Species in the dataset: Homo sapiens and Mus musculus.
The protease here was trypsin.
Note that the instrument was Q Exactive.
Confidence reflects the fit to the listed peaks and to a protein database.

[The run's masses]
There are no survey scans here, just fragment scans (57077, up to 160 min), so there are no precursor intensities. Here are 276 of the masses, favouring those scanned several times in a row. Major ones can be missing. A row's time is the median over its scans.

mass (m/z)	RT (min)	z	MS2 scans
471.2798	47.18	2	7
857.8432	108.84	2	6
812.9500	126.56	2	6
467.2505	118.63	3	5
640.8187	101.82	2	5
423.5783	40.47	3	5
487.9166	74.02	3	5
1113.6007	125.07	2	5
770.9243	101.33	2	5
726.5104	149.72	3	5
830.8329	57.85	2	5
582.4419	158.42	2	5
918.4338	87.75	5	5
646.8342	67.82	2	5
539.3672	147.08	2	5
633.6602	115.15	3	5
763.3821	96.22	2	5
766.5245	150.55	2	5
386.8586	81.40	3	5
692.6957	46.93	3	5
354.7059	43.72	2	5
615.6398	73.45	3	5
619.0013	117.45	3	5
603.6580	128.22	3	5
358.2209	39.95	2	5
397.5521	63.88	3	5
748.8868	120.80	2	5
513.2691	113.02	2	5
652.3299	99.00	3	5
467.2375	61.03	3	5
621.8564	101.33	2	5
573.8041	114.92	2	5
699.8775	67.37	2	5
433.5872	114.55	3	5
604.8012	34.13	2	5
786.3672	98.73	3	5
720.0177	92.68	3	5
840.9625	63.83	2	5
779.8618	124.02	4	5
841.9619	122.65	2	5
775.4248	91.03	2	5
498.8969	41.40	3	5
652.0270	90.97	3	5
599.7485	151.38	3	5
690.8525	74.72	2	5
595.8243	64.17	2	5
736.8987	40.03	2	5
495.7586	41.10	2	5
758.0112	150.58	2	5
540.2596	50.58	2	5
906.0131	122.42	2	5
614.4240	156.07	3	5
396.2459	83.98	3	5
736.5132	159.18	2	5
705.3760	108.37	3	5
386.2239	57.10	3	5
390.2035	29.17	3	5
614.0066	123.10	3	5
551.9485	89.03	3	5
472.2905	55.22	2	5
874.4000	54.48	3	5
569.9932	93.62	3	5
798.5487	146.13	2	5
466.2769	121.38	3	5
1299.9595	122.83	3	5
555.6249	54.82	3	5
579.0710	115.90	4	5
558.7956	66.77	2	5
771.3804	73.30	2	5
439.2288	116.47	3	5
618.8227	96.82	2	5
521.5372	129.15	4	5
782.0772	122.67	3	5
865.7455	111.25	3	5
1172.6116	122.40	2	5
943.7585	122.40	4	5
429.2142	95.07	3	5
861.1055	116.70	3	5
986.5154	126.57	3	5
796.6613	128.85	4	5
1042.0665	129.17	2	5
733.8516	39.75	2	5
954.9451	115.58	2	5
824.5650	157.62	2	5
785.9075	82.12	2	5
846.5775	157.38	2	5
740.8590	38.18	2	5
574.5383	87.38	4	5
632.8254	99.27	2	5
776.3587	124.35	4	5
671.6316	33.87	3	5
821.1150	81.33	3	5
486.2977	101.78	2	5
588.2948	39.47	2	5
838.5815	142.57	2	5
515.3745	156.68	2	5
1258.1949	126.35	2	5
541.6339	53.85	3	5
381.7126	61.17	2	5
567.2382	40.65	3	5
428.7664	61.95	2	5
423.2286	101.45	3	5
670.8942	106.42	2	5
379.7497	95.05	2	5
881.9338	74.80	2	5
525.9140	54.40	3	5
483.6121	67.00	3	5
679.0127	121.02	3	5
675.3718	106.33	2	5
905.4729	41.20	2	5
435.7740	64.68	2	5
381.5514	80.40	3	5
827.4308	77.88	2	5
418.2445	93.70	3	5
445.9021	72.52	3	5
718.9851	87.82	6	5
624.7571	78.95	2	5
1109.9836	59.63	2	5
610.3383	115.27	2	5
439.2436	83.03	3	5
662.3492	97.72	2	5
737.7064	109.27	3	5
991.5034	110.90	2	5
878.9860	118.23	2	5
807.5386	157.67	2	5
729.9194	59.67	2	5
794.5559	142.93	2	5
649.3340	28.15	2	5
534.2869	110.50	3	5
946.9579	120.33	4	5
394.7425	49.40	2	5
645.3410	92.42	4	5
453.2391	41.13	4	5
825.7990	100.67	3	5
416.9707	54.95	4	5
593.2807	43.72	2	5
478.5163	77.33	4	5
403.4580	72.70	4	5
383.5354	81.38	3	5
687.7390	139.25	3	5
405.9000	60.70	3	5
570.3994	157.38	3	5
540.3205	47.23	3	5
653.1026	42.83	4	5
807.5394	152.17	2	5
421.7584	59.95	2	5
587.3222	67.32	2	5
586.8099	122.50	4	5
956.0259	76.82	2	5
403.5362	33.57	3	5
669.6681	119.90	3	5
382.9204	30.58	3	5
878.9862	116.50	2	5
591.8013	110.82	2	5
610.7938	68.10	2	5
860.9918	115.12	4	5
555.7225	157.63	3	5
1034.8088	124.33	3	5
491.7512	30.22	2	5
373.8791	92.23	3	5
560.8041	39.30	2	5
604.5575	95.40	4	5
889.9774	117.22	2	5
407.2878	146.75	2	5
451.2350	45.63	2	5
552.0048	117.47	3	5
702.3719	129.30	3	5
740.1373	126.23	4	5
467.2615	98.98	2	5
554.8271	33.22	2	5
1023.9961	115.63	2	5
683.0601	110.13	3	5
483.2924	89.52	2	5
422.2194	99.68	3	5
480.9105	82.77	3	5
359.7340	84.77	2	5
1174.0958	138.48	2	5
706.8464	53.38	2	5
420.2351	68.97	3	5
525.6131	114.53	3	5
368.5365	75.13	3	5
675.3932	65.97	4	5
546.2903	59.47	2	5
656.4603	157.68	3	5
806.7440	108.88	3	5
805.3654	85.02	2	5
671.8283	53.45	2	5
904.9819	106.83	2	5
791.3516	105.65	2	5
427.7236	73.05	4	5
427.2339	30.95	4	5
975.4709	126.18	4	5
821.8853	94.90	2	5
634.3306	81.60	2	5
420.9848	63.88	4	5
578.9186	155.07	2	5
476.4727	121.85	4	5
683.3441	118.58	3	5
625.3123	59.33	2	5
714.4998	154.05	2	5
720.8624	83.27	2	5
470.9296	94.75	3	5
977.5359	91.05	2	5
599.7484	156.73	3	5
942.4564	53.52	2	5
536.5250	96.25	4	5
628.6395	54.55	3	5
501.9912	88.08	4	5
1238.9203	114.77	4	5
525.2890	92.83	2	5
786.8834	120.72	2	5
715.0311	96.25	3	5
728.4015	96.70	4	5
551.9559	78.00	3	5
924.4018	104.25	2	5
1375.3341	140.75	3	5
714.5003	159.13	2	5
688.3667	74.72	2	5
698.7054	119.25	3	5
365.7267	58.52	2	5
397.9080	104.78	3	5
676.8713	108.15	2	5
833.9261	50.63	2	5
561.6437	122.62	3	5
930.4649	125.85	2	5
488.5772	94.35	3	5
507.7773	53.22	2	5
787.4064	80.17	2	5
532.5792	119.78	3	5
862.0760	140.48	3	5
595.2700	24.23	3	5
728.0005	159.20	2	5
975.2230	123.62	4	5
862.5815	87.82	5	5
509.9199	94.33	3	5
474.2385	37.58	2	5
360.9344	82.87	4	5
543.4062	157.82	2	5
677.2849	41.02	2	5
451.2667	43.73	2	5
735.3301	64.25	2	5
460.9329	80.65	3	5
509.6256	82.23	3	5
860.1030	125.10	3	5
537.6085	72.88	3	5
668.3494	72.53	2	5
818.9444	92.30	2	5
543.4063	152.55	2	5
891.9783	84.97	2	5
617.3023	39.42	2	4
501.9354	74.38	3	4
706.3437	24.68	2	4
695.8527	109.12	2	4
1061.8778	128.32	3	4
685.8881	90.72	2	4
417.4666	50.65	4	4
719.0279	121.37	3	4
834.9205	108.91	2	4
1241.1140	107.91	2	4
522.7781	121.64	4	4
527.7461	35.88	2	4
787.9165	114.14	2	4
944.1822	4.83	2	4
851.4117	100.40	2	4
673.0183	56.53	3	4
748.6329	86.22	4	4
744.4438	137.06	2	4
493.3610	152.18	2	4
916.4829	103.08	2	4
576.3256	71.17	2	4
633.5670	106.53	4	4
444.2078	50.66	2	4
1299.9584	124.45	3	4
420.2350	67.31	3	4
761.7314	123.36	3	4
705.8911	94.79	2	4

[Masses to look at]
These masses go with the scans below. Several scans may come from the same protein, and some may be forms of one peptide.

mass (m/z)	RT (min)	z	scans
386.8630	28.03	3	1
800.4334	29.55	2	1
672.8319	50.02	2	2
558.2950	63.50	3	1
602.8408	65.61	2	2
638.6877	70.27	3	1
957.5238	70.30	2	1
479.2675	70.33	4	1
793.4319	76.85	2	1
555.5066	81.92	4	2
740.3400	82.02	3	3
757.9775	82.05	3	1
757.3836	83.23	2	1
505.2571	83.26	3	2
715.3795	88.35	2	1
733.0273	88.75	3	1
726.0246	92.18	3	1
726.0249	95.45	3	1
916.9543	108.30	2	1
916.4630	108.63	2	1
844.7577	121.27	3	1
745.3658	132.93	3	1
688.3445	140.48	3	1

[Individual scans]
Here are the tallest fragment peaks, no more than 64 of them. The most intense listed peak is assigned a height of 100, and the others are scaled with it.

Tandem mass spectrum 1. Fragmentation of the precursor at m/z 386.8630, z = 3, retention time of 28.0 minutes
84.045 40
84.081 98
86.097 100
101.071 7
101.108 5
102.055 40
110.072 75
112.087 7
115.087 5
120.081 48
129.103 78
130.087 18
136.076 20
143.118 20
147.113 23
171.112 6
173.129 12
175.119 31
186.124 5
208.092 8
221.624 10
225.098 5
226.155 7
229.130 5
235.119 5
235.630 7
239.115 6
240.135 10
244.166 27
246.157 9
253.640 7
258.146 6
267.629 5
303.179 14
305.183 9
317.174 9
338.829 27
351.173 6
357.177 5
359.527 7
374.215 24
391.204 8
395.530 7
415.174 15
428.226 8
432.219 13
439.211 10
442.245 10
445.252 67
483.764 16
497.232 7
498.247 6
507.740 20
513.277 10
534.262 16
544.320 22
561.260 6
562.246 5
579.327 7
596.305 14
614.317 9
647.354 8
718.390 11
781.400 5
Peptide call: EM[Oxidation]RFPTHPK
P(correct): 90%
Source protein: Sperm-associated antigen 5 (SPAG5, Q96R06)
Interpreted peaks: Imm-E-H2O 84.045, Imm-K-NH3 84.081, Imm-K 101.108, a1 102.055, Imm-H 110.072, Imm-R-NH3 112.087, Imm-F 120.081, y1-H2O 129.103, y1-NH3 130.087, y1 147.113, b3-H2O(2+) 208.092, y2-H2O 226.155, y2 244.166, b3-H2O 415.174, b4-H2O 562.246, y5 579.327
Further peaks fit a co-eluting peptide: EKEAGVVAQAR (3+), giving y1 175.119, y2 246.157, b2 258.146, y3 374.215, y4 445.252, y5 544.320, b6 614.317

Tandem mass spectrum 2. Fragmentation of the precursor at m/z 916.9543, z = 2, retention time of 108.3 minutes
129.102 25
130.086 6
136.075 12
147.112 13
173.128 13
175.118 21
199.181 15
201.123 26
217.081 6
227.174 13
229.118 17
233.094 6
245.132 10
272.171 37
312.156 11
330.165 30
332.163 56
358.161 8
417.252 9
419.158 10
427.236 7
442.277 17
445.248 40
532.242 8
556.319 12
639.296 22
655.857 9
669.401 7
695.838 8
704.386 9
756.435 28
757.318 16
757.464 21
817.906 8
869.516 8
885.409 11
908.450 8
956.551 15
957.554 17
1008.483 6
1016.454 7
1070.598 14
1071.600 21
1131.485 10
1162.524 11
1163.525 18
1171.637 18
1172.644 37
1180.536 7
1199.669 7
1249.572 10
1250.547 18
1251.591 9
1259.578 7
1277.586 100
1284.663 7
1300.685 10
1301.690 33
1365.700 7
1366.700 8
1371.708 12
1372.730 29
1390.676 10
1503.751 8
Peptide call: LDTMAETNSISLNGPLR selected as M+1
P(correct): 65%
Source protein: Sperm-associated antigen 5 (SPAG5, Q96R06), if the peptide is right
Interpreted peaks: y1 175.118, a2 201.123, b2 229.118, b3-H2O 312.156, b3 330.165, int DTMA 419.158, y4 442.277, b5 532.242, y5 556.319, y6 669.401, y7 756.435, y8 869.516, y9 956.551, y9 13C 957.554, y10 1070.598, y10 13C 1071.600, b11 1163.525, y11 1171.637, y11 13C 1172.644, b12-NH3 1259.578, y12 1300.685, y12 13C 1301.690, y13 1371.708

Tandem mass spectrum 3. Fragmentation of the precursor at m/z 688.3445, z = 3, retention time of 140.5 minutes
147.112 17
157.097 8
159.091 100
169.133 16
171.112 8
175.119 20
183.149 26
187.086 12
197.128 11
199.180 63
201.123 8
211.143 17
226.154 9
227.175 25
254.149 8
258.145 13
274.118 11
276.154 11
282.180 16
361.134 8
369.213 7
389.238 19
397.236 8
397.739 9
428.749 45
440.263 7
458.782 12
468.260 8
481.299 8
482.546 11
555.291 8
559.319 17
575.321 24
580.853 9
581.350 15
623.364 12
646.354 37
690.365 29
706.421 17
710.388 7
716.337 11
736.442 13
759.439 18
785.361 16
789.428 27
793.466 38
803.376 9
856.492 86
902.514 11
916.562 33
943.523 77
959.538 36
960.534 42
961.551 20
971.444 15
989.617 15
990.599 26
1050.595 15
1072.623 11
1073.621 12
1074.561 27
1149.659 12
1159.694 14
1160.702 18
Peptide call: ILGSDTESWMSPLAWLEK
P(correct): 99%
Source protein: Sperm-associated antigen 5 (SPAG5, Q96R06)
Interpreted peaks: y1 147.112, Imm-W 159.091, int LG 171.112, int PL-CO 183.149, a2 199.180, int PL 211.143, b2 227.175, y2-H2O 258.145, int SW 274.118, y2 276.154, int PLA 282.180, int GSDT 361.134, int SPLA 369.213, y3 389.238, y7(2+) 428.749, int PLAW 468.260, y4 575.321, y5 646.354, int PLAWLE 710.388, y6 759.439, b8-H2O 785.361, b8 803.376, y7 856.492, y8 943.523, b9-H2O 971.444, y9 1074.561
Further peaks fit a co-eluting peptide: IDLRPVLGEGVPILASFLR (3+), giving y1 175.119, y6 706.421, y8 916.562, b10 1050.595, b11 1149.659

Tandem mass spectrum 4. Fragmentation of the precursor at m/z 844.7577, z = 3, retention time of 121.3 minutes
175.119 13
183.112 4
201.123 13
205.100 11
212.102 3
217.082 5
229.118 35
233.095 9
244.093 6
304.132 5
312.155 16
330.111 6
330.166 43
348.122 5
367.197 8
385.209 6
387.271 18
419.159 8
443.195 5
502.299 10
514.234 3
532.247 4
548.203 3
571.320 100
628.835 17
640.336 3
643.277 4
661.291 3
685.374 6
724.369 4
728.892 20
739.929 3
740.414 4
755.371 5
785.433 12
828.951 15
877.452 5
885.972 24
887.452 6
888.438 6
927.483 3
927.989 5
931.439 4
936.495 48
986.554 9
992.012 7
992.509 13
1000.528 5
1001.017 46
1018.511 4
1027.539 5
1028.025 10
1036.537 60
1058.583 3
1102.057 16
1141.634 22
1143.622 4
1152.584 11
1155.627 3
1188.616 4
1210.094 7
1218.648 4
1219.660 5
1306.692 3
Peptide call: LDTMAETNSISLN[Deamidated]GPLRTDDLVR
P(correct): 99%
Source protein: Sperm-associated antigen 5 (SPAG5, Q96R06)
Interpreted peaks: y1 175.119, a2 201.123, int TM-CO 205.100, int DT 217.082, b2 229.118, int TM 233.095, int TMA 304.132, b3-H2O 312.155, int DTM-H2O 330.111, b3 330.166, int DTM 348.122, y3 387.271, int DTMA 419.159, b4-H2O 443.195, y4 502.299, b5-H2O 514.234, b5 532.247, y10(2+) 571.320, y11(2+) 628.835, b6-H2O 643.277, b6 661.291, y12(2+) 685.374, y13(2+) 728.892, y14(2+) 785.433, y15(2+) 828.951, y16-NH3(2+) 877.452, y16(2+) 885.972, y17-H2O(2+) 927.483, y17-NH3(2+) 927.989, y17(2+) 936.495, y18-H2O(2+) 992.012, y18-NH3(2+) 992.509, y18(2+) 1001.017, y19-H2O(2+) 1027.539, y19-NH3(2+) 1028.025, y19(2+) 1036.537, y20(2+) 1102.057, y10 1141.634, y21(2+) 1152.584, y22(2+) 1210.094

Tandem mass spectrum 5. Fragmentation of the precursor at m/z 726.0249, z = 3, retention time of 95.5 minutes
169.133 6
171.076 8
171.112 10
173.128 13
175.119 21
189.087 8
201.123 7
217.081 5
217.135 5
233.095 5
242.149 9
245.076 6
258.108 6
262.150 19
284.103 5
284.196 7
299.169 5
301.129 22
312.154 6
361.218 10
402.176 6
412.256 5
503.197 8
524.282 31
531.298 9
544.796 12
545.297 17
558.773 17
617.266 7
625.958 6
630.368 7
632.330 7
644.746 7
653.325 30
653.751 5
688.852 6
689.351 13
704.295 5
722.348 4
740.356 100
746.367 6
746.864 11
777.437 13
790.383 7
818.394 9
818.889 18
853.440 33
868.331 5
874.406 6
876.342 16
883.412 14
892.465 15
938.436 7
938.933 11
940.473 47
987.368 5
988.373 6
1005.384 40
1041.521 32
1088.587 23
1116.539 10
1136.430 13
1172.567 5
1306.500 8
Peptide call: LGLQEGSN[Deamidated]NSSPVDFVNNKR
P(correct): 75%
Could also be: LGLQEGSNN[Deamidated]SSPVDFVNNKR, probability 20%
Same sequence; the site is what is uncertain.
Source protein: Sperm-associated antigen 5 (SPAG5, Q96R06)
Interpreted peaks for the first candidate: b2 171.112, y1 175.119, b3 284.196, b4 412.256, y4 531.298, y9(2+) 544.796, y5 630.368, y12(2+) 688.852, y13(2+) 746.367, y6 777.437, y15(2+) 818.394, y15(2+) 13C 818.889, y16-NH3(2+) 874.406, y7 892.465, y17-NH3(2+) 938.436, y17-NH3(2+) 13C 938.933, y9 1088.587

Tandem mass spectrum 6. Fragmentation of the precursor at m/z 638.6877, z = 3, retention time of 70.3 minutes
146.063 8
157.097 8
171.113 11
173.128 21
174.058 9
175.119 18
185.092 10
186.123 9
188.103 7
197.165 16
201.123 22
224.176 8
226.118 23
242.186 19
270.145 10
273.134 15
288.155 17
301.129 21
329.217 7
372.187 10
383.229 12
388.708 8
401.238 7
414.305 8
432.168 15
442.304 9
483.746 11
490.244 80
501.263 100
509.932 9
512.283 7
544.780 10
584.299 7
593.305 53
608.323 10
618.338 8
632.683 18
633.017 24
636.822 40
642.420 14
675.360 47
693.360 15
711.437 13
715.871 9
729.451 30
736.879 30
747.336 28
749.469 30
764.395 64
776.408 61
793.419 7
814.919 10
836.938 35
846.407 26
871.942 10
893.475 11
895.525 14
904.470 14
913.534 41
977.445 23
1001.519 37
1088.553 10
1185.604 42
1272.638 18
Peptide call: KLSLSLSPSPQTGKPSMR
P(correct): 99%
Source protein: Sperm-associated antigen 5 (SPAG5, Q96R06)
Interpreted peaks: int SP-CO 157.097, int LS-CO 173.128, y1 175.119, int SP 185.092, int GK 186.123, int LS 201.123, b2-H2O 224.176, int PQ 226.118, b2 242.186, int SLS-H2O 270.145, int SLS 288.155, b3 329.217, y7(2+) 388.708, int LSLS 401.238, a4 414.305, b4 442.304, y4 490.244, y9(2+) 501.263, int PQTGK 512.283, y10(2+) 544.780, y11-H2O(2+) 584.299, y11(2+) 593.305, y5 618.338, precursor-H2O(3+) 632.683, precursor-NH3(3+) 633.017, y12(2+) 636.822, b6 642.420, y6 675.360, y13(2+) 693.360, b7-H2O 711.437, b7 729.451, y14(2+) 736.879, y7 776.408, y15(2+) 793.419, y16(2+) 836.938, y17(2+) 893.475, b9-H2O 895.525, y8 904.470, b9 913.534, y9 1001.519, y10 1088.553, y11 1185.604, y12 1272.638

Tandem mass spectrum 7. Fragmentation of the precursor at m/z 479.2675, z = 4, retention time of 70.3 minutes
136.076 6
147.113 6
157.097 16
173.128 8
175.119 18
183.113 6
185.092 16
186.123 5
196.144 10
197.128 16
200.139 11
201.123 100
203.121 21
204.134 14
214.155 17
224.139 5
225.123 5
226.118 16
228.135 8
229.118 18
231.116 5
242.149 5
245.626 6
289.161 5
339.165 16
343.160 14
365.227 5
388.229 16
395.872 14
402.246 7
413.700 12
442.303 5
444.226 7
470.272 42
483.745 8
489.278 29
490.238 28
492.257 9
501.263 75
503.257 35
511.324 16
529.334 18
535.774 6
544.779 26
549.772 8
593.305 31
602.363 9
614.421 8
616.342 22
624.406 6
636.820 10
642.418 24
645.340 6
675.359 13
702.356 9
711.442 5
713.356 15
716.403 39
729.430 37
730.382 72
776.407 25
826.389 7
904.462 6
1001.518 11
The same neutral mass as scan 6, at another charge and at about the same time. Recurring here: that scan's y6, y7, y8, y9, y9(2+), y10(2+), y11(2+) and y12(2+).
Peptide call: KLSLSLSPSPQTGKPSMR
P(correct): 99%
Source protein: Sperm-associated antigen 5 (SPAG5, Q96R06)
Interpreted peaks: y1 175.119, y4(2+) 245.626, b7(2+) 365.227, y11(3+) 395.872, b4 442.303, y8-NH3(2+) 444.226, y4 490.238, y9-H2O(2+) 492.257, y9(2+) 501.263, b5-H2O 511.324, b5 529.334, y10-H2O(2+) 535.774, y10(2+) 544.779, y11(2+) 593.305, a6 614.421, b6-H2O 624.406, y12(2+) 636.820, b6 642.418, y6 675.359, b7-H2O 711.442, y7 776.407, y8 904.462, y9 1001.518
Further peaks fit a co-eluting peptide: QINLSNIR (2+), giving b2 242.149, y3 402.246, y4 489.278, y5 602.363, y6 716.403

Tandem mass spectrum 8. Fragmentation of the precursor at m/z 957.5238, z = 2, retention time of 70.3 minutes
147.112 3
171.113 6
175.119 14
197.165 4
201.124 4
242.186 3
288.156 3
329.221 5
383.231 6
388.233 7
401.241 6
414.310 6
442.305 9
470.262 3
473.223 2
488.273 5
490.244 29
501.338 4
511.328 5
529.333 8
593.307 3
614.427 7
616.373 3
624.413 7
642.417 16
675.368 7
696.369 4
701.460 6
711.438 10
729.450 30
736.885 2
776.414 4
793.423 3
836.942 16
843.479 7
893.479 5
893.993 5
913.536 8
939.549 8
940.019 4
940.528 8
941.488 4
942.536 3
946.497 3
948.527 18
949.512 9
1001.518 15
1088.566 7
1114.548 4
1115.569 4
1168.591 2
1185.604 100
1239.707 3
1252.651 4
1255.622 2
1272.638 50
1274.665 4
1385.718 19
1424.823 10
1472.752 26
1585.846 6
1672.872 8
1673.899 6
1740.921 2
The same neutral mass as scan 7, at another charge and at about the same time. The peaks in common include that scan's b5, b6, y1, y4, y6, y7, y9 and y11(2+).
Peptide call: KLSLSLSPSPQTGKPSMR
P(correct): 99%
Source protein: Sperm-associated antigen 5 (SPAG5, Q96R06)
Interpreted peaks: y1 175.119, int LS 201.124, b2 242.186, int SLS 288.156, b3 329.221, int LSLS 401.241, a4 414.310, b4 442.305, y4-NH3 473.223, y4 490.244, a5 501.338, b5-H2O 511.328, b5 529.333, y11(2+) 593.307, a6 614.427, b6-H2O 624.413, b6 642.417, y6 675.368, a7 701.460, b7-H2O 711.438, b7 729.450, y14(2+) 736.885, y7 776.414, y15(2+) 793.423, y16(2+) 836.942, y17(2+) 893.479, b9 913.536, precursor-H2O(2+) 948.527, y9 1001.518, y10 1088.566, y11-NH3 1168.591, y11 1185.604, b12 1239.707, y12-NH3 1255.622, y12 1272.638, y13 1385.718, b14 1424.823, y14 1472.752, y15 1585.846, y16 1672.872

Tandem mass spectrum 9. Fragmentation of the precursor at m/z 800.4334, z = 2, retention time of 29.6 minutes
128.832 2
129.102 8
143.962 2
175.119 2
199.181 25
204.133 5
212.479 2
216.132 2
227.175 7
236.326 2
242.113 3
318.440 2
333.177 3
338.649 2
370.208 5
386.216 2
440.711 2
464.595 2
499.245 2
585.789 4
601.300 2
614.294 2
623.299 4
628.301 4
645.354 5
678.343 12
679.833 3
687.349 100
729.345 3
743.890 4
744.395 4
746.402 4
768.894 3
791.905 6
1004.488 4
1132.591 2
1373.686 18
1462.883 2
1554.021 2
Peptide call: IIPGSKEETPSKEGK
P(correct): 99%
Source protein: MAGUK p55 subfamily member 7 (MPP7, Q5T2T1)
Interpreted peaks: y1-H2O 129.102, a2 199.181, y2 204.133, int SK 216.132, b2 227.175, int PGS 242.113, y3 333.177, int PGSK 370.208, y11-H2O(2+) 601.300, y6 645.354, y13-H2O(2+) 678.343, y13(2+) 687.349, y14(2+) 743.890, y14(2+) 13C 744.395, y7 746.402, y9 1004.488, y10 1132.591, y13 1373.686

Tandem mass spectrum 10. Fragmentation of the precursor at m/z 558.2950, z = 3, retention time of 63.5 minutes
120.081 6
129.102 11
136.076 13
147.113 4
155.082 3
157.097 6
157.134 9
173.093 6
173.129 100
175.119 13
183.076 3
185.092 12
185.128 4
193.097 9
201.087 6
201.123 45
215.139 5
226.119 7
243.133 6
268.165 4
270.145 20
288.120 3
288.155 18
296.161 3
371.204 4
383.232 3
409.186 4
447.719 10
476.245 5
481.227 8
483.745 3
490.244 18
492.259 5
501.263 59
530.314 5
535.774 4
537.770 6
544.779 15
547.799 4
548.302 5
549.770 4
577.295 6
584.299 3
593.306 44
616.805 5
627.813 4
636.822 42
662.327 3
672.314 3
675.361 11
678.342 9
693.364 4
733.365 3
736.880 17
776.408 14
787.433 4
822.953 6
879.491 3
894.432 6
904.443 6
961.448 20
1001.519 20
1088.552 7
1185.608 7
Relative to scan 8, the neutral mass is about 241.17 Da lighter. Recurring here: scan 8's y4, y6, y7, y9, y10, y11, y11(2+) and y14(2+).
Peptide call: SLSLSPSPQTGKPSMR
P(correct): 99%
Source protein: Sperm-associated antigen 5 (SPAG5, Q96R06)
Interpreted peaks: int SP-CO 157.097, a2 173.129, y1 175.119, int SP 185.092, b2 201.123, int PQ 226.119, b3-H2O 270.145, b3 288.155, b4-H2O 383.232, y4 490.244, y9-H2O(2+) 492.259, y9(2+) 501.263, y10-H2O(2+) 535.774, y10(2+) 544.779, y11-H2O(2+) 584.299, y11(2+) 593.306, y12-H2O(2+) 627.813, y12(2+) 636.822, y6 675.361, y13(2+) 693.364, y14(2+) 736.880, y7 776.408, y9 1001.519, y10 1088.552, y11 1185.608

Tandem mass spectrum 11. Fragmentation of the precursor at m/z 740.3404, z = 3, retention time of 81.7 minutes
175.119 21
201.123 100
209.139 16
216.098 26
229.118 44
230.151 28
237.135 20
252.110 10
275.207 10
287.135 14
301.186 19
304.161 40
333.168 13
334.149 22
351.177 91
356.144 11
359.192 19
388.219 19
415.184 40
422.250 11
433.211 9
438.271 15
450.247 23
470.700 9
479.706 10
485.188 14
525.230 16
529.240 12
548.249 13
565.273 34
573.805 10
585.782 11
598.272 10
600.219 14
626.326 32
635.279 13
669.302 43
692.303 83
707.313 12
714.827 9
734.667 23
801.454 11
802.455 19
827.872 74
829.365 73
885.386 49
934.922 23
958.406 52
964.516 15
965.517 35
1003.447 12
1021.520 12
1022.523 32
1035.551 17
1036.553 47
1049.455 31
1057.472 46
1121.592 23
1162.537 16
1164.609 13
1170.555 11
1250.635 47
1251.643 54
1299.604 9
Peptide call: VNHVDPEEEIVEHGAMEER
P(correct): 99%
Source protein: Sperm-associated antigen 5 (SPAG5, Q96R06)
Interpreted peaks: y1 175.119, int VE-CO 201.123, int HV-CO 209.139, int VE 229.118, int HV 237.135, int NH 252.110, y2-NH3 287.135, y2 304.161, b3-H2O 333.168, b3-NH3 334.149, b3 351.177, int PEE 356.144, y7(2+) 415.184, a4 422.250, b4 450.247, y8-H2O(2+) 470.700, y8(2+) 479.706, int PEEE 485.188, b9(2+) 525.230, y9(2+) 529.240, b5-NH3 548.249, b5 565.273, y10(2+) 585.782, int PEEEI 598.272, y5 635.279, y17(3+) 669.302, y6 692.303, y18(3+) 707.313, y12(2+) 714.827, precursor-NH3(3+) 734.667, y14(2+) 827.872, y7 829.365, y15(2+) 885.386, y16(2+) 934.922, y8 958.406, y17(2+) 1003.447, b9 1049.455, y9 1057.472, b10 1162.537, y10 1170.555, y11 1299.604
Further peaks fit a co-eluting peptide: TKEVYELLDSPGK (2+), giving b2 230.151, y3 301.186, b3 359.192, y4 388.219, y9 1021.520

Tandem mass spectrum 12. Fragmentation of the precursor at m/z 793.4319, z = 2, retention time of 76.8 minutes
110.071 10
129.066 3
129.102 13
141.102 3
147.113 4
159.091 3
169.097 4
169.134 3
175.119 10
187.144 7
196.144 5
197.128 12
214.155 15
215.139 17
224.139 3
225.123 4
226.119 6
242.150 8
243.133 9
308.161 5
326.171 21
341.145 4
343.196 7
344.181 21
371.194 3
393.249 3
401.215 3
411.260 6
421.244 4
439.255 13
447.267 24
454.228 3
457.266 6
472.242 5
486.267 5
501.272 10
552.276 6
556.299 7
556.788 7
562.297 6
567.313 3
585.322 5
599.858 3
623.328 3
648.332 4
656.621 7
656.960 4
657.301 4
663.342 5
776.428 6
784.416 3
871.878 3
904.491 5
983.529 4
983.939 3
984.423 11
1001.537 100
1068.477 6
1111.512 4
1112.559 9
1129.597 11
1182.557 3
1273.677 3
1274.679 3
Peptide call: ELTLQPGALTN[Deamidated]SGKR
P(correct): 99%
Source protein: Sperm-associated antigen 5 (SPAG5, Q96R06)
Interpreted peaks: int GA 129.066, y1 175.119, int LQ-CO 214.155, a2 215.139, b2-H2O 225.123, int QP 226.119, int LQ 242.150, b2 243.133, b3-H2O 326.171, int TLQ 343.196, b3 344.181, b4-H2O 439.255, y4 447.267, b4 457.266, y10(2+) 501.272, y11-H2O(2+) 556.299, y11-NH3(2+) 556.788, y5 562.297, b5-H2O 567.313, b5 585.322, y6 663.342, y7 776.428, y9 904.491, y10-H2O 983.529, y10 1001.537, y11-NH3 1112.559, y11 1129.597

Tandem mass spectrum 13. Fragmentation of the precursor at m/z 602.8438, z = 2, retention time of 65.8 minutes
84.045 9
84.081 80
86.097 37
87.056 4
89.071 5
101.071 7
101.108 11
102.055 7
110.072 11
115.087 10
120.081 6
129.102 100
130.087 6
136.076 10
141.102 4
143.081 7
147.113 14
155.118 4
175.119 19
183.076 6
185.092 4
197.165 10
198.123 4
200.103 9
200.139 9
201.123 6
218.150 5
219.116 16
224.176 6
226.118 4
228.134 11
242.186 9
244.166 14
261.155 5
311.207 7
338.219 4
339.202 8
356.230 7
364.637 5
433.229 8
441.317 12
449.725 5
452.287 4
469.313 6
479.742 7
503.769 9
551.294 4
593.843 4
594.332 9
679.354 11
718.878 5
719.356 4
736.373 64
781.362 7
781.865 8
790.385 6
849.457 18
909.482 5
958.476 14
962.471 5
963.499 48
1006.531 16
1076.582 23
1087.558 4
Peptide call: KLNIGGGGLGYR
P(correct): 99%
Source protein: ATP-dependent RNA helicase DDX42 (DDX42, Q86XP3)
Interpreted peaks: Imm-K-NH3 84.081, Imm-L/I 86.097, Imm-N 87.056, a1 101.108, Imm-Y 136.076, y1 175.119, b2-H2O 224.176, int IGG 228.134, b2 242.186, b3-H2O 338.219, b3-NH3 339.202, b3 356.230, a4 441.317, b4-NH3 452.287, b4 469.313, precursor-H2O(2+) 593.843, precursor-NH3(2+) 594.332, y7 679.354, y8 736.373, y9 849.457, y10 963.499, y11 1076.582

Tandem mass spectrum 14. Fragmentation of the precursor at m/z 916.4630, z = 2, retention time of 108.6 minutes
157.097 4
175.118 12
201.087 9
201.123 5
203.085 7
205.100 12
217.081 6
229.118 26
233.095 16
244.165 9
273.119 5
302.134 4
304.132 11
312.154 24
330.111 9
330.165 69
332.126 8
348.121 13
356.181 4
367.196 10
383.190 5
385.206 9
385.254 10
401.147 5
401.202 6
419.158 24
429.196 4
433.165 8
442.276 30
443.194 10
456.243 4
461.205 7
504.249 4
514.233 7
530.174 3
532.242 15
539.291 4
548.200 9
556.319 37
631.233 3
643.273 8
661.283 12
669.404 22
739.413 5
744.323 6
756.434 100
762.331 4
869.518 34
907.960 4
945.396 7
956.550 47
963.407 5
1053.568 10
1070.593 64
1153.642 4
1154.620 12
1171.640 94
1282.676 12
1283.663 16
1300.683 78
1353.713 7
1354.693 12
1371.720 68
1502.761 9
Against scan 4, the neutral mass is about 700.34 Da lighter. The peaks in common include that scan's b2, b3, b5, b6 and y1.
Peptide call: LDTMAETNSISLNGPLR
P(correct): 99%
Source protein: Sperm-associated antigen 5 (SPAG5, Q96R06)
Interpreted peaks: y1 175.118, int AE 201.087, a2 201.123, int MA 203.085, int TM-CO 205.100, int DT 217.081, b2 229.118, int TM 233.095, int AET 302.134, int TMA 304.132, b3-H2O 312.154, int DTM-H2O 330.111, b3 330.165, int MAE 332.126, int DTM 348.121, y3 385.254, int DTMA 419.158, y4 442.276, b4-H2O 443.194, b4 461.205, a5 504.249, b5-H2O 514.233, b5 532.242, y5-NH3 539.291, y5 556.319, b6-H2O 643.273, b6 661.283, y6 669.404, y7-NH3 739.413, b7-H2O 744.323, y7 756.434, b7 762.331, y8 869.518, b9-H2O 945.396, y9 956.550, b9 963.407, y10-NH3 1053.568, y10 1070.593, y11-NH3 1154.620, y11 1171.640, y12-H2O 1282.676, y12-NH3 1283.663, y12 1300.683, y13-H2O 1353.713, y13-NH3 1354.693, y13 1371.720, y14 1502.761

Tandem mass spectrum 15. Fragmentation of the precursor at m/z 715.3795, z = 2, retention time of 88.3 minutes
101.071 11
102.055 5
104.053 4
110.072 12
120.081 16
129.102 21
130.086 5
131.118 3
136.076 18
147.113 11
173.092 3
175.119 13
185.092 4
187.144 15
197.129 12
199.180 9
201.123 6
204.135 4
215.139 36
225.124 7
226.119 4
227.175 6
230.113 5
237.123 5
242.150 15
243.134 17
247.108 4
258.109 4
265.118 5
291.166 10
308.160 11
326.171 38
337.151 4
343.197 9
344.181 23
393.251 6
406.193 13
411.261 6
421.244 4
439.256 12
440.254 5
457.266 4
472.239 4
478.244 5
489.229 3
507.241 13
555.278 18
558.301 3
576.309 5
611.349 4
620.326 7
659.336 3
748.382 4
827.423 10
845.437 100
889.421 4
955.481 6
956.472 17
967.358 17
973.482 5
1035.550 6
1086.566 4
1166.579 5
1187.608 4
Against scan 12, this peptide measures about 156.10 Da lighter. The peaks in common include scan 12's b2, b3 and b4. Moved by the same mass: that scan's y4 to 291.166 (y3 here), y5 to 406.193 (y4 here), y6 to 507.241 (y5 here), y7 to 620.326 (y6 here), y9 to 748.382 (y8 here).
Peptide call: ELTLQPGALTN[Deamidated]SGK
P(correct): 99%
Source protein: Sperm-associated antigen 5 (SPAG5, Q96R06)
Interpreted peaks: Imm-Q 101.071, a1 102.055, y1-H2O 129.102, y1-NH3 130.086, y1 147.113, y2 204.135, a2 215.139, b2-H2O 225.124, int QP 226.119, int LQ 242.150, b2 243.134, y3 291.166, b3-H2O 326.171, int TLQ 343.197, b3 344.181, y4 406.193, b4-H2O 439.256, b4 457.266, y10-H2O(2+) 478.244, y5-H2O 489.229, y5 507.241, int PGALTN[Deamidated] 555.278, y6 620.326, y8 748.382, y9-H2O 827.423, y9 845.437, y10-H2O 955.481, y10-NH3 956.472, y10 973.482, y11 1086.566

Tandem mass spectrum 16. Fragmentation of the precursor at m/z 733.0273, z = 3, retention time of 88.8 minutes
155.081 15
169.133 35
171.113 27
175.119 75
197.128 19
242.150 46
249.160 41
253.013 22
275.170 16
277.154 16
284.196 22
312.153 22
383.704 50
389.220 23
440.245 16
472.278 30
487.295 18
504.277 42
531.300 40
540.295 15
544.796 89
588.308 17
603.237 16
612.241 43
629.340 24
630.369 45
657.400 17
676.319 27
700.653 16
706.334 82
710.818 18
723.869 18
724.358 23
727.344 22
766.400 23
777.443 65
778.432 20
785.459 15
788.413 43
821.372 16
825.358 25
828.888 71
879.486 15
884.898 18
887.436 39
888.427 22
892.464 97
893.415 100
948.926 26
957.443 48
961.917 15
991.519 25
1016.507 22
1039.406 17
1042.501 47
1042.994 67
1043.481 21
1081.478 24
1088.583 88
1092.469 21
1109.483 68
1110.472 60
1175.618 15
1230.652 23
Peptide call: LGLQEGSNNSSPVDFVNNKR with a sodium ion in place of a proton (+21.982 Da) (unlocalised)
P(correct): 90%
Source protein: Sperm-associated antigen 5 (SPAG5, Q96R06)
Interpreted peaks: int PV-CO 169.133, b2 171.113, y1 175.119, int PV 197.128, int LQ 242.150, b3 284.196, int PVD 312.153, y6(2+) 389.220, y4 531.300, y9(2+) 544.796, y10(2+) 588.308, y5 630.369, y18(3+) 676.319, precursor-NH3(3+) 727.344, y6 777.443, b8 821.372, y16-NH3(2+) 884.898, y7 892.464, y16(2+) 893.415, y17-NH3(2+) 948.926, y17(2+) 957.443, y8 991.519, y19(2+) 1042.501, y19(2+) 13C 1042.994, y9 1088.583, b11-NH3 1092.469, b11 1109.483, y10 1175.618

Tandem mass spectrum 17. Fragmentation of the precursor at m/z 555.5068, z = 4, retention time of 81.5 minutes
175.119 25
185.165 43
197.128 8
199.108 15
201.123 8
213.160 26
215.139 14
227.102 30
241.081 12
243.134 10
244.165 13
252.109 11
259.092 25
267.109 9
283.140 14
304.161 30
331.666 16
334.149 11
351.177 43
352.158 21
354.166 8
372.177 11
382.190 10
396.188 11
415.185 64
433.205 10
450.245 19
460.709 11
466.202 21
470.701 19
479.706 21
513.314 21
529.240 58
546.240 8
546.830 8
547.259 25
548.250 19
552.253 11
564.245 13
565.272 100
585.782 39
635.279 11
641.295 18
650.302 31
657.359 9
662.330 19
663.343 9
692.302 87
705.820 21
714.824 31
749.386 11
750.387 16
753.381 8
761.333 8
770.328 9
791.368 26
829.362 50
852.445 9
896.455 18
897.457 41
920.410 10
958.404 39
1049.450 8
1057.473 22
The same neutral mass as scan 11, in a different charge state and at about the same time. Shared peaks include that scan's y7, y7(2+), y8, y8(2+), y9, y9(2+), y10(2+) and y12(2+).
Peptide call: VNHVDPEEEIVEHGAMEER
P(correct): 99%
Source protein: Sperm-associated antigen 5 (SPAG5, Q96R06)
Interpreted peaks: y1 175.119, int IV-CO 185.165, int PE-CO 199.108, int IV 213.160, int EI-CO 215.139, int PE 227.102, int EE-H2O 241.081, int EI 243.134, int NH 252.109, int EE 259.092, int EH 267.109, b5(2+) 283.140, y2 304.161, b6(2+) 331.666, b3-NH3 334.149, b3 351.177, int EEI-H2O 354.166, int EEI 372.177, b7(2+) 396.188, y7(2+) 415.185, y3 433.205, b4 450.245, b8(2+) 460.709, int NHVD 466.202, y8-H2O(2+) 470.701, y8(2+) 479.706, y9(2+) 529.240, b5-H2O 547.259, b5-NH3 548.250, y14(3+) 552.253, y4 564.245, b5 565.272, y10(2+) 585.782, y5 635.279, y11-H2O(2+) 641.295, y11(2+) 650.302, b6 662.330, y6 692.302, y12-H2O(2+) 705.820, y12(2+) 714.824, b7 791.368, y7 829.362, b8 920.410, y8 958.404, b9 1049.450, y9 1057.473

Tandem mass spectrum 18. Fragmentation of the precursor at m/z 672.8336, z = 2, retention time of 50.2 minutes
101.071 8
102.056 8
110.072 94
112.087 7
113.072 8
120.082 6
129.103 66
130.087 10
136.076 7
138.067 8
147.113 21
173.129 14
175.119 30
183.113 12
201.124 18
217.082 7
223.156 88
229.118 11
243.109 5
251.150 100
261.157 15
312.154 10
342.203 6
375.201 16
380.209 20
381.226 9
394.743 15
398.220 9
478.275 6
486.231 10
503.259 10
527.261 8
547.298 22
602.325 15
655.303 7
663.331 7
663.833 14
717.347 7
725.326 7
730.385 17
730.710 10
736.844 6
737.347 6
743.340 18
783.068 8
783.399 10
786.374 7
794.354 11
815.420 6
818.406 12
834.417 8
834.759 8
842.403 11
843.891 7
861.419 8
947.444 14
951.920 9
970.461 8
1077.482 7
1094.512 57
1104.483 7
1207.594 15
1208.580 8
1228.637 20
Peptide call: HLFETDVQNNK
P(correct): 99%
Source protein: MAGUK p55 subfamily member 7 (MPP7, Q5T2T1)
Interpreted peaks: Imm-Q 101.071, Imm-E 102.056, Imm-H 110.072, Imm-F 120.082, y1-H2O 129.103, y1-NH3 130.087, y1 147.113, int TD 217.082, a2 223.156, int QN 243.109, b2 251.150, y2 261.157, y3 375.201, b3-H2O 380.209, b3 398.220, y4-NH3 486.231, y4 503.259, b4 527.261, y5 602.325, precursor-H2O(2+) 663.833, y6 717.347, b6-H2O 725.326, b6 743.340, y7 818.406, b7 842.403, y8 947.444, b8 970.461, y9-NH3 1077.482, y9 1094.512, y10 1207.594

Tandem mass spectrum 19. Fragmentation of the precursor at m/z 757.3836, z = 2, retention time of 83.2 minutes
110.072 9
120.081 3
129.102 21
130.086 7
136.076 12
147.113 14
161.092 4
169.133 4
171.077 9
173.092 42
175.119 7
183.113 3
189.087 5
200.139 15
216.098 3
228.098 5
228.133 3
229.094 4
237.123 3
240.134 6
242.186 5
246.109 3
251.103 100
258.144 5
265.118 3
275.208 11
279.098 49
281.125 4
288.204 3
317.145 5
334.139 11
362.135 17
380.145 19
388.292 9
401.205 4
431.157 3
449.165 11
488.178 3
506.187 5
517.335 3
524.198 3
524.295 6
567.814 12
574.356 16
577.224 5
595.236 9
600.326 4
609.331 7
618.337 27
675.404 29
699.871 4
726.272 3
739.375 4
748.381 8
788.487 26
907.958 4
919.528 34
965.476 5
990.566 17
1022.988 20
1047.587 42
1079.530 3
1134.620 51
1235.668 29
Peptide call: DYTSGAMLTGELKK
P(correct): 99%
Source protein: Tryptophan--tRNA ligase, cytoplasmic (WARS1, P23381)
Interpreted peaks: y1-H2O 129.102, y1-NH3 130.086, Imm-Y 136.076, y1 147.113, int TS-CO 161.092, int TS-H2O 171.077, int TS 189.087, int SGA 216.098, int TSG-H2O 228.098, int YT-CO 237.123, int LK 242.186, int TSG 246.109, a2 251.103, int YT 265.118, y2 275.208, b2 279.098, int TSGA 317.145, b3-H2O 362.135, b3 380.145, y3 388.292, int LTGE 401.205, b4-H2O 449.165, b5-H2O 506.187, y4 517.335, b5 524.198, y10(2+) 524.295, y11(2+) 567.814, y5 574.356, b6-H2O 577.224, b6 595.236, y12-H2O(2+) 609.331, y12(2+) 618.337, y6 675.404, y13(2+) 699.871, b7 726.272, precursor-H2O(2+) 748.381, y7 788.487, y8 919.528, y9 990.566, y10 1047.587, y11 1134.620, y12 1235.668

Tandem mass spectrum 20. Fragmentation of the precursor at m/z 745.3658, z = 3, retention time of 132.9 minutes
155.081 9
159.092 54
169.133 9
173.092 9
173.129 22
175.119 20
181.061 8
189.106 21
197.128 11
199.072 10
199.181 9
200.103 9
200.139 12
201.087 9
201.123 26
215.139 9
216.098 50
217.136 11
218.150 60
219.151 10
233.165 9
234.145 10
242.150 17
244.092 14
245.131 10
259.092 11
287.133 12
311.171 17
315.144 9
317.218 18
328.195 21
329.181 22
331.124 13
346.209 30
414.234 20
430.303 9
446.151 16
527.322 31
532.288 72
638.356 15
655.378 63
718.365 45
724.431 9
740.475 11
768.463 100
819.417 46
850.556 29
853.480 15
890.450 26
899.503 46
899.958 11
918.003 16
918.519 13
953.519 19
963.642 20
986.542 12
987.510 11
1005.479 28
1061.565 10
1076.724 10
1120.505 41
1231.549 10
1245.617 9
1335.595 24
Peptide call: KGDILQIMSQDDATWWQAK
P(correct): 99%
Source protein: MAGUK p55 subfamily member 7 (MPP7, Q5T2T1)
Interpreted peaks: int AT-H2O 155.081, Imm-W 159.092, int AT 173.092, int QA 200.103, y2-H2O 200.139, y2-NH3 201.123, int SQ 216.098, int IM-CO 217.136, y2 218.150, y2 13C 219.151, int LQ 242.150, int QD 244.092, int IM 245.131, int WQ 315.144, b6(2+) 328.195, y3-NH3 329.181, int SQD 331.124, y3 346.209, b4 414.234, int SQDD 446.151, b5 527.322, y4 532.288, b6-NH3 638.356, b6 655.378, y5 718.365, b7 768.463, y6 819.417, y7 890.450, b8 899.503, b9 986.542, y8 1005.479, y9 1120.505, y10-NH3 1231.549, y11 1335.595

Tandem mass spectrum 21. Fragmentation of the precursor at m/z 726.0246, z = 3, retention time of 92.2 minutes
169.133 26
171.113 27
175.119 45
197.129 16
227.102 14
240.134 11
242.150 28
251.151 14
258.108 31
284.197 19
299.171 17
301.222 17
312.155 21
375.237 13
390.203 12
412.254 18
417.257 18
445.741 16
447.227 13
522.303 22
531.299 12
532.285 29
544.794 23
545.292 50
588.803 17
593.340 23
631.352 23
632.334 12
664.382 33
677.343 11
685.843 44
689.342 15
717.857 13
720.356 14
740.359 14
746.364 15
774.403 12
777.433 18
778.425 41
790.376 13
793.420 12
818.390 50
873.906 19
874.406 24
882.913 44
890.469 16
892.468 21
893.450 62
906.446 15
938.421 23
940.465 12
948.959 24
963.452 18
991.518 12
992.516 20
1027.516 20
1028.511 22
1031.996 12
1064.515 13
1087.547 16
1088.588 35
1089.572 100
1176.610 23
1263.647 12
Relative to scan 16, the neutral mass is about 21.01 Da lighter. The peaks in common include that scan's b2, b3 and y1. Moved by the same mass, divided by the ion's charge: that scan's y16(2+) to 882.913, y19(2+) to 1031.996.
Peptide call: LGLQEGSNNSSPVDFVN[Deamidated]NKR
P(correct): 95%
Source protein: Sperm-associated antigen 5 (SPAG5, Q96R06)
Interpreted peaks: int PV-CO 169.133, b2 171.113, y1 175.119, int PV 197.129, int LQ 242.150, int QE 258.108, b3 284.197, int GLQ 299.171, int PVD 312.155, b4 412.254, y3 417.257, y7(2+) 447.227, y4 532.285, y9(2+) 545.292, y10(2+) 588.803, y5 631.352, y12(2+) 689.342, precursor-NH3(3+) 720.356, y13(2+) 746.364, y6 778.425, y15(2+) 818.390, y16-H2O(2+) 873.906, y16-NH3(2+) 874.406, y16(2+) 882.913, y7 893.450, y17-NH3(2+) 938.421, y8 992.516, y19(2+) 1031.996, y9 1089.572, y10 1176.610, y11 1263.647

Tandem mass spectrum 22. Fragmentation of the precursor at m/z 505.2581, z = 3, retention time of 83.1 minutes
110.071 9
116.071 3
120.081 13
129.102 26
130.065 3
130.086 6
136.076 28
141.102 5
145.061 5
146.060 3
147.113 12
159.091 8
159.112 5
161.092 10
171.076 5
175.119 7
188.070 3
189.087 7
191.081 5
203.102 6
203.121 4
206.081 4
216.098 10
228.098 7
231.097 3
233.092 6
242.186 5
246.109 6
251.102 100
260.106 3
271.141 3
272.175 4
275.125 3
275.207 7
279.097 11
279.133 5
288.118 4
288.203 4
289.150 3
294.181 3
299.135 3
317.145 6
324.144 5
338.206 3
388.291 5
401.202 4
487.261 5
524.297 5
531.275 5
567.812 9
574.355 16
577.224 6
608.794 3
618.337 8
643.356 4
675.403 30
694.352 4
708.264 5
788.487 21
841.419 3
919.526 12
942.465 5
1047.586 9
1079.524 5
The same neutral mass as scan 19, in a different charge state and at about the same time. Shared peaks include that scan's y5, y6, y7, y8, y10, y10(2+), y11(2+) and y12(2+).
Peptide call: DYTSGAMLTGELKK
P(correct): 99%
Source protein: Tryptophan--tRNA ligase, cytoplasmic (WARS1, P23381)
Interpreted peaks: y1-H2O 129.102, y1-NH3 130.086, Imm-Y 136.076, int SG 145.061, y1 147.113, int TS-CO 161.092, int TS-H2O 171.076, int TS 189.087, int SGA 216.098, int TSG-H2O 228.098, int LK 242.186, int TSG 246.109, a2 251.102, int GAM 260.106, y2 275.207, b2 279.097, int TGE 288.118, int TSGA 317.145, y6(2+) 338.206, y3 388.291, int LTGE 401.202, y10(2+) 524.297, y11(2+) 567.812, y5 574.355, b6-H2O 577.224, y12(2+) 618.337, y6 675.403, b7-H2O 708.264, y7 788.487, y8 919.526, y10 1047.586

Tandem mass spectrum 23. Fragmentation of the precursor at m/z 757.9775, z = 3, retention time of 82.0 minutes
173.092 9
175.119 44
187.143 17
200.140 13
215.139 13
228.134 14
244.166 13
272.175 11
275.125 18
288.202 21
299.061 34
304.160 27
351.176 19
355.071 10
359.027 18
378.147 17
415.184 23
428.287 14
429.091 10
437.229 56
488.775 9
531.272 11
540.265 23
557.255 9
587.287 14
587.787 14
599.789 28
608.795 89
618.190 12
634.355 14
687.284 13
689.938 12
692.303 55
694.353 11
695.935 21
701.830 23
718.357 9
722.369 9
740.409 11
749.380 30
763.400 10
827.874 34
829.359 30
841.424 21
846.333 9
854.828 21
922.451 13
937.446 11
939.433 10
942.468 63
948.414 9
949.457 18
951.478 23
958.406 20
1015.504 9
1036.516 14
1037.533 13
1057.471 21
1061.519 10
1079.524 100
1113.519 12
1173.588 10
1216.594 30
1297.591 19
Relative to scan 11, the neutral mass is about 52.91 Da heavier. Recurring here: that scan's y1, y2, y6, y7, y7(2+), y8, y9 and y14(2+). Shifted by that mass: that scan's b5 to 618.190.
Peptide call: VNHVDPEEEIVEHGAMEER with an iron(III) ion in place of three protons (+52.911 Da); the site is not settled
P(correct): 90%
Source protein: Sperm-associated antigen 5 (SPAG5, Q96R06)
Interpreted peaks: y1 175.119, y2 304.160, b3 351.176, y7(2+) 415.184, b5 618.190, y6 692.303, y14(2+) 827.874, y7 829.359, b15-NH3(2+) 846.333, b15(2+) 854.828, y8 958.406, y9 1057.471

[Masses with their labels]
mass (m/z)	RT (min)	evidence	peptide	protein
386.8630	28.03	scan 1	EM[Oxidation]RFPTHPK	SPAG5
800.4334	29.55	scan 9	IIPGSKEETPSKEGK	MPP7
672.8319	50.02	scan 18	HLFETDVQNNK	MPP7
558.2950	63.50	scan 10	SLSLSPSPQTGKPSMR	SPAG5
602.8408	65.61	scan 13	KLNIGGGGLGYR	DDX42
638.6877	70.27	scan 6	KLSLSLSPSPQTGKPSMR	SPAG5
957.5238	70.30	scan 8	KLSLSLSPSPQTGKPSMR	SPAG5
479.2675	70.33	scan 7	KLSLSLSPSPQTGKPSMR	SPAG5
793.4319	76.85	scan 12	ELTLQPGALTN[Deamidated]SGKR	SPAG5
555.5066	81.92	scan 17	VNHVDPEEEIVEHGAMEER	SPAG5
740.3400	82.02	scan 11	VNHVDPEEEIVEHGAMEER	SPAG5
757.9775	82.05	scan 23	VNHVDPEEEIVEHGAMEER, carrying an iron(III) ion in place of three protons (+52.911 Da) at an undetermined site	SPAG5
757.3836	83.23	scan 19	DYTSGAMLTGELKK	WARS1
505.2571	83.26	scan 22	DYTSGAMLTGELKK	WARS1
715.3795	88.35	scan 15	ELTLQPGALTN[Deamidated]SGK	SPAG5
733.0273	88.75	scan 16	LGLQEGSNNSSPVDFVNNKR + a sodium ion in place of a proton (+21.982 Da) (site open)	SPAG5
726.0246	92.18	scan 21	LGLQEGSNNSSPVDFVN[Deamidated]NKR	SPAG5
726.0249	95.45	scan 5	LGLQEGSN[Deamidated]NSSPVDFVNNKR (site uncertain)	SPAG5
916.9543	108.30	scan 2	LDTMAETNSISLNGPLR selected as M+1 (uncertain)	SPAG5, if the peptide is right
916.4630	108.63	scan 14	LDTMAETNSISLNGPLR	SPAG5
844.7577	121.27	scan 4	LDTMAETNSISLN[Deamidated]GPLRTDDLVR	SPAG5
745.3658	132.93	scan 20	KGDILQIMSQDDATWWQAK	MPP7
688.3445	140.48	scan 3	ILGSDTESWMSPLAWLEK	SPAG5

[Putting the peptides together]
- Scans 1, 3, 4, 5, 6, 7, 8, 10, 11, 12, 14, 15, 16, 17, 21 and 23: 10 peptides of Sperm-associated antigen 5 (SPAG5, Q96R06). These scans cover residues 6-23, 28-42, 56-75, 149-171, 260-287 and 331-348 of its 1193 residues. Scan 2 may belong here too.
- Scans 9, 18 and 20: 3 peptides of MAGUK p55 subfamily member 7 (MPP7, Q5T2T1). These scans cover residues 216-230, 258-276 and 423-433 of its 576 residues.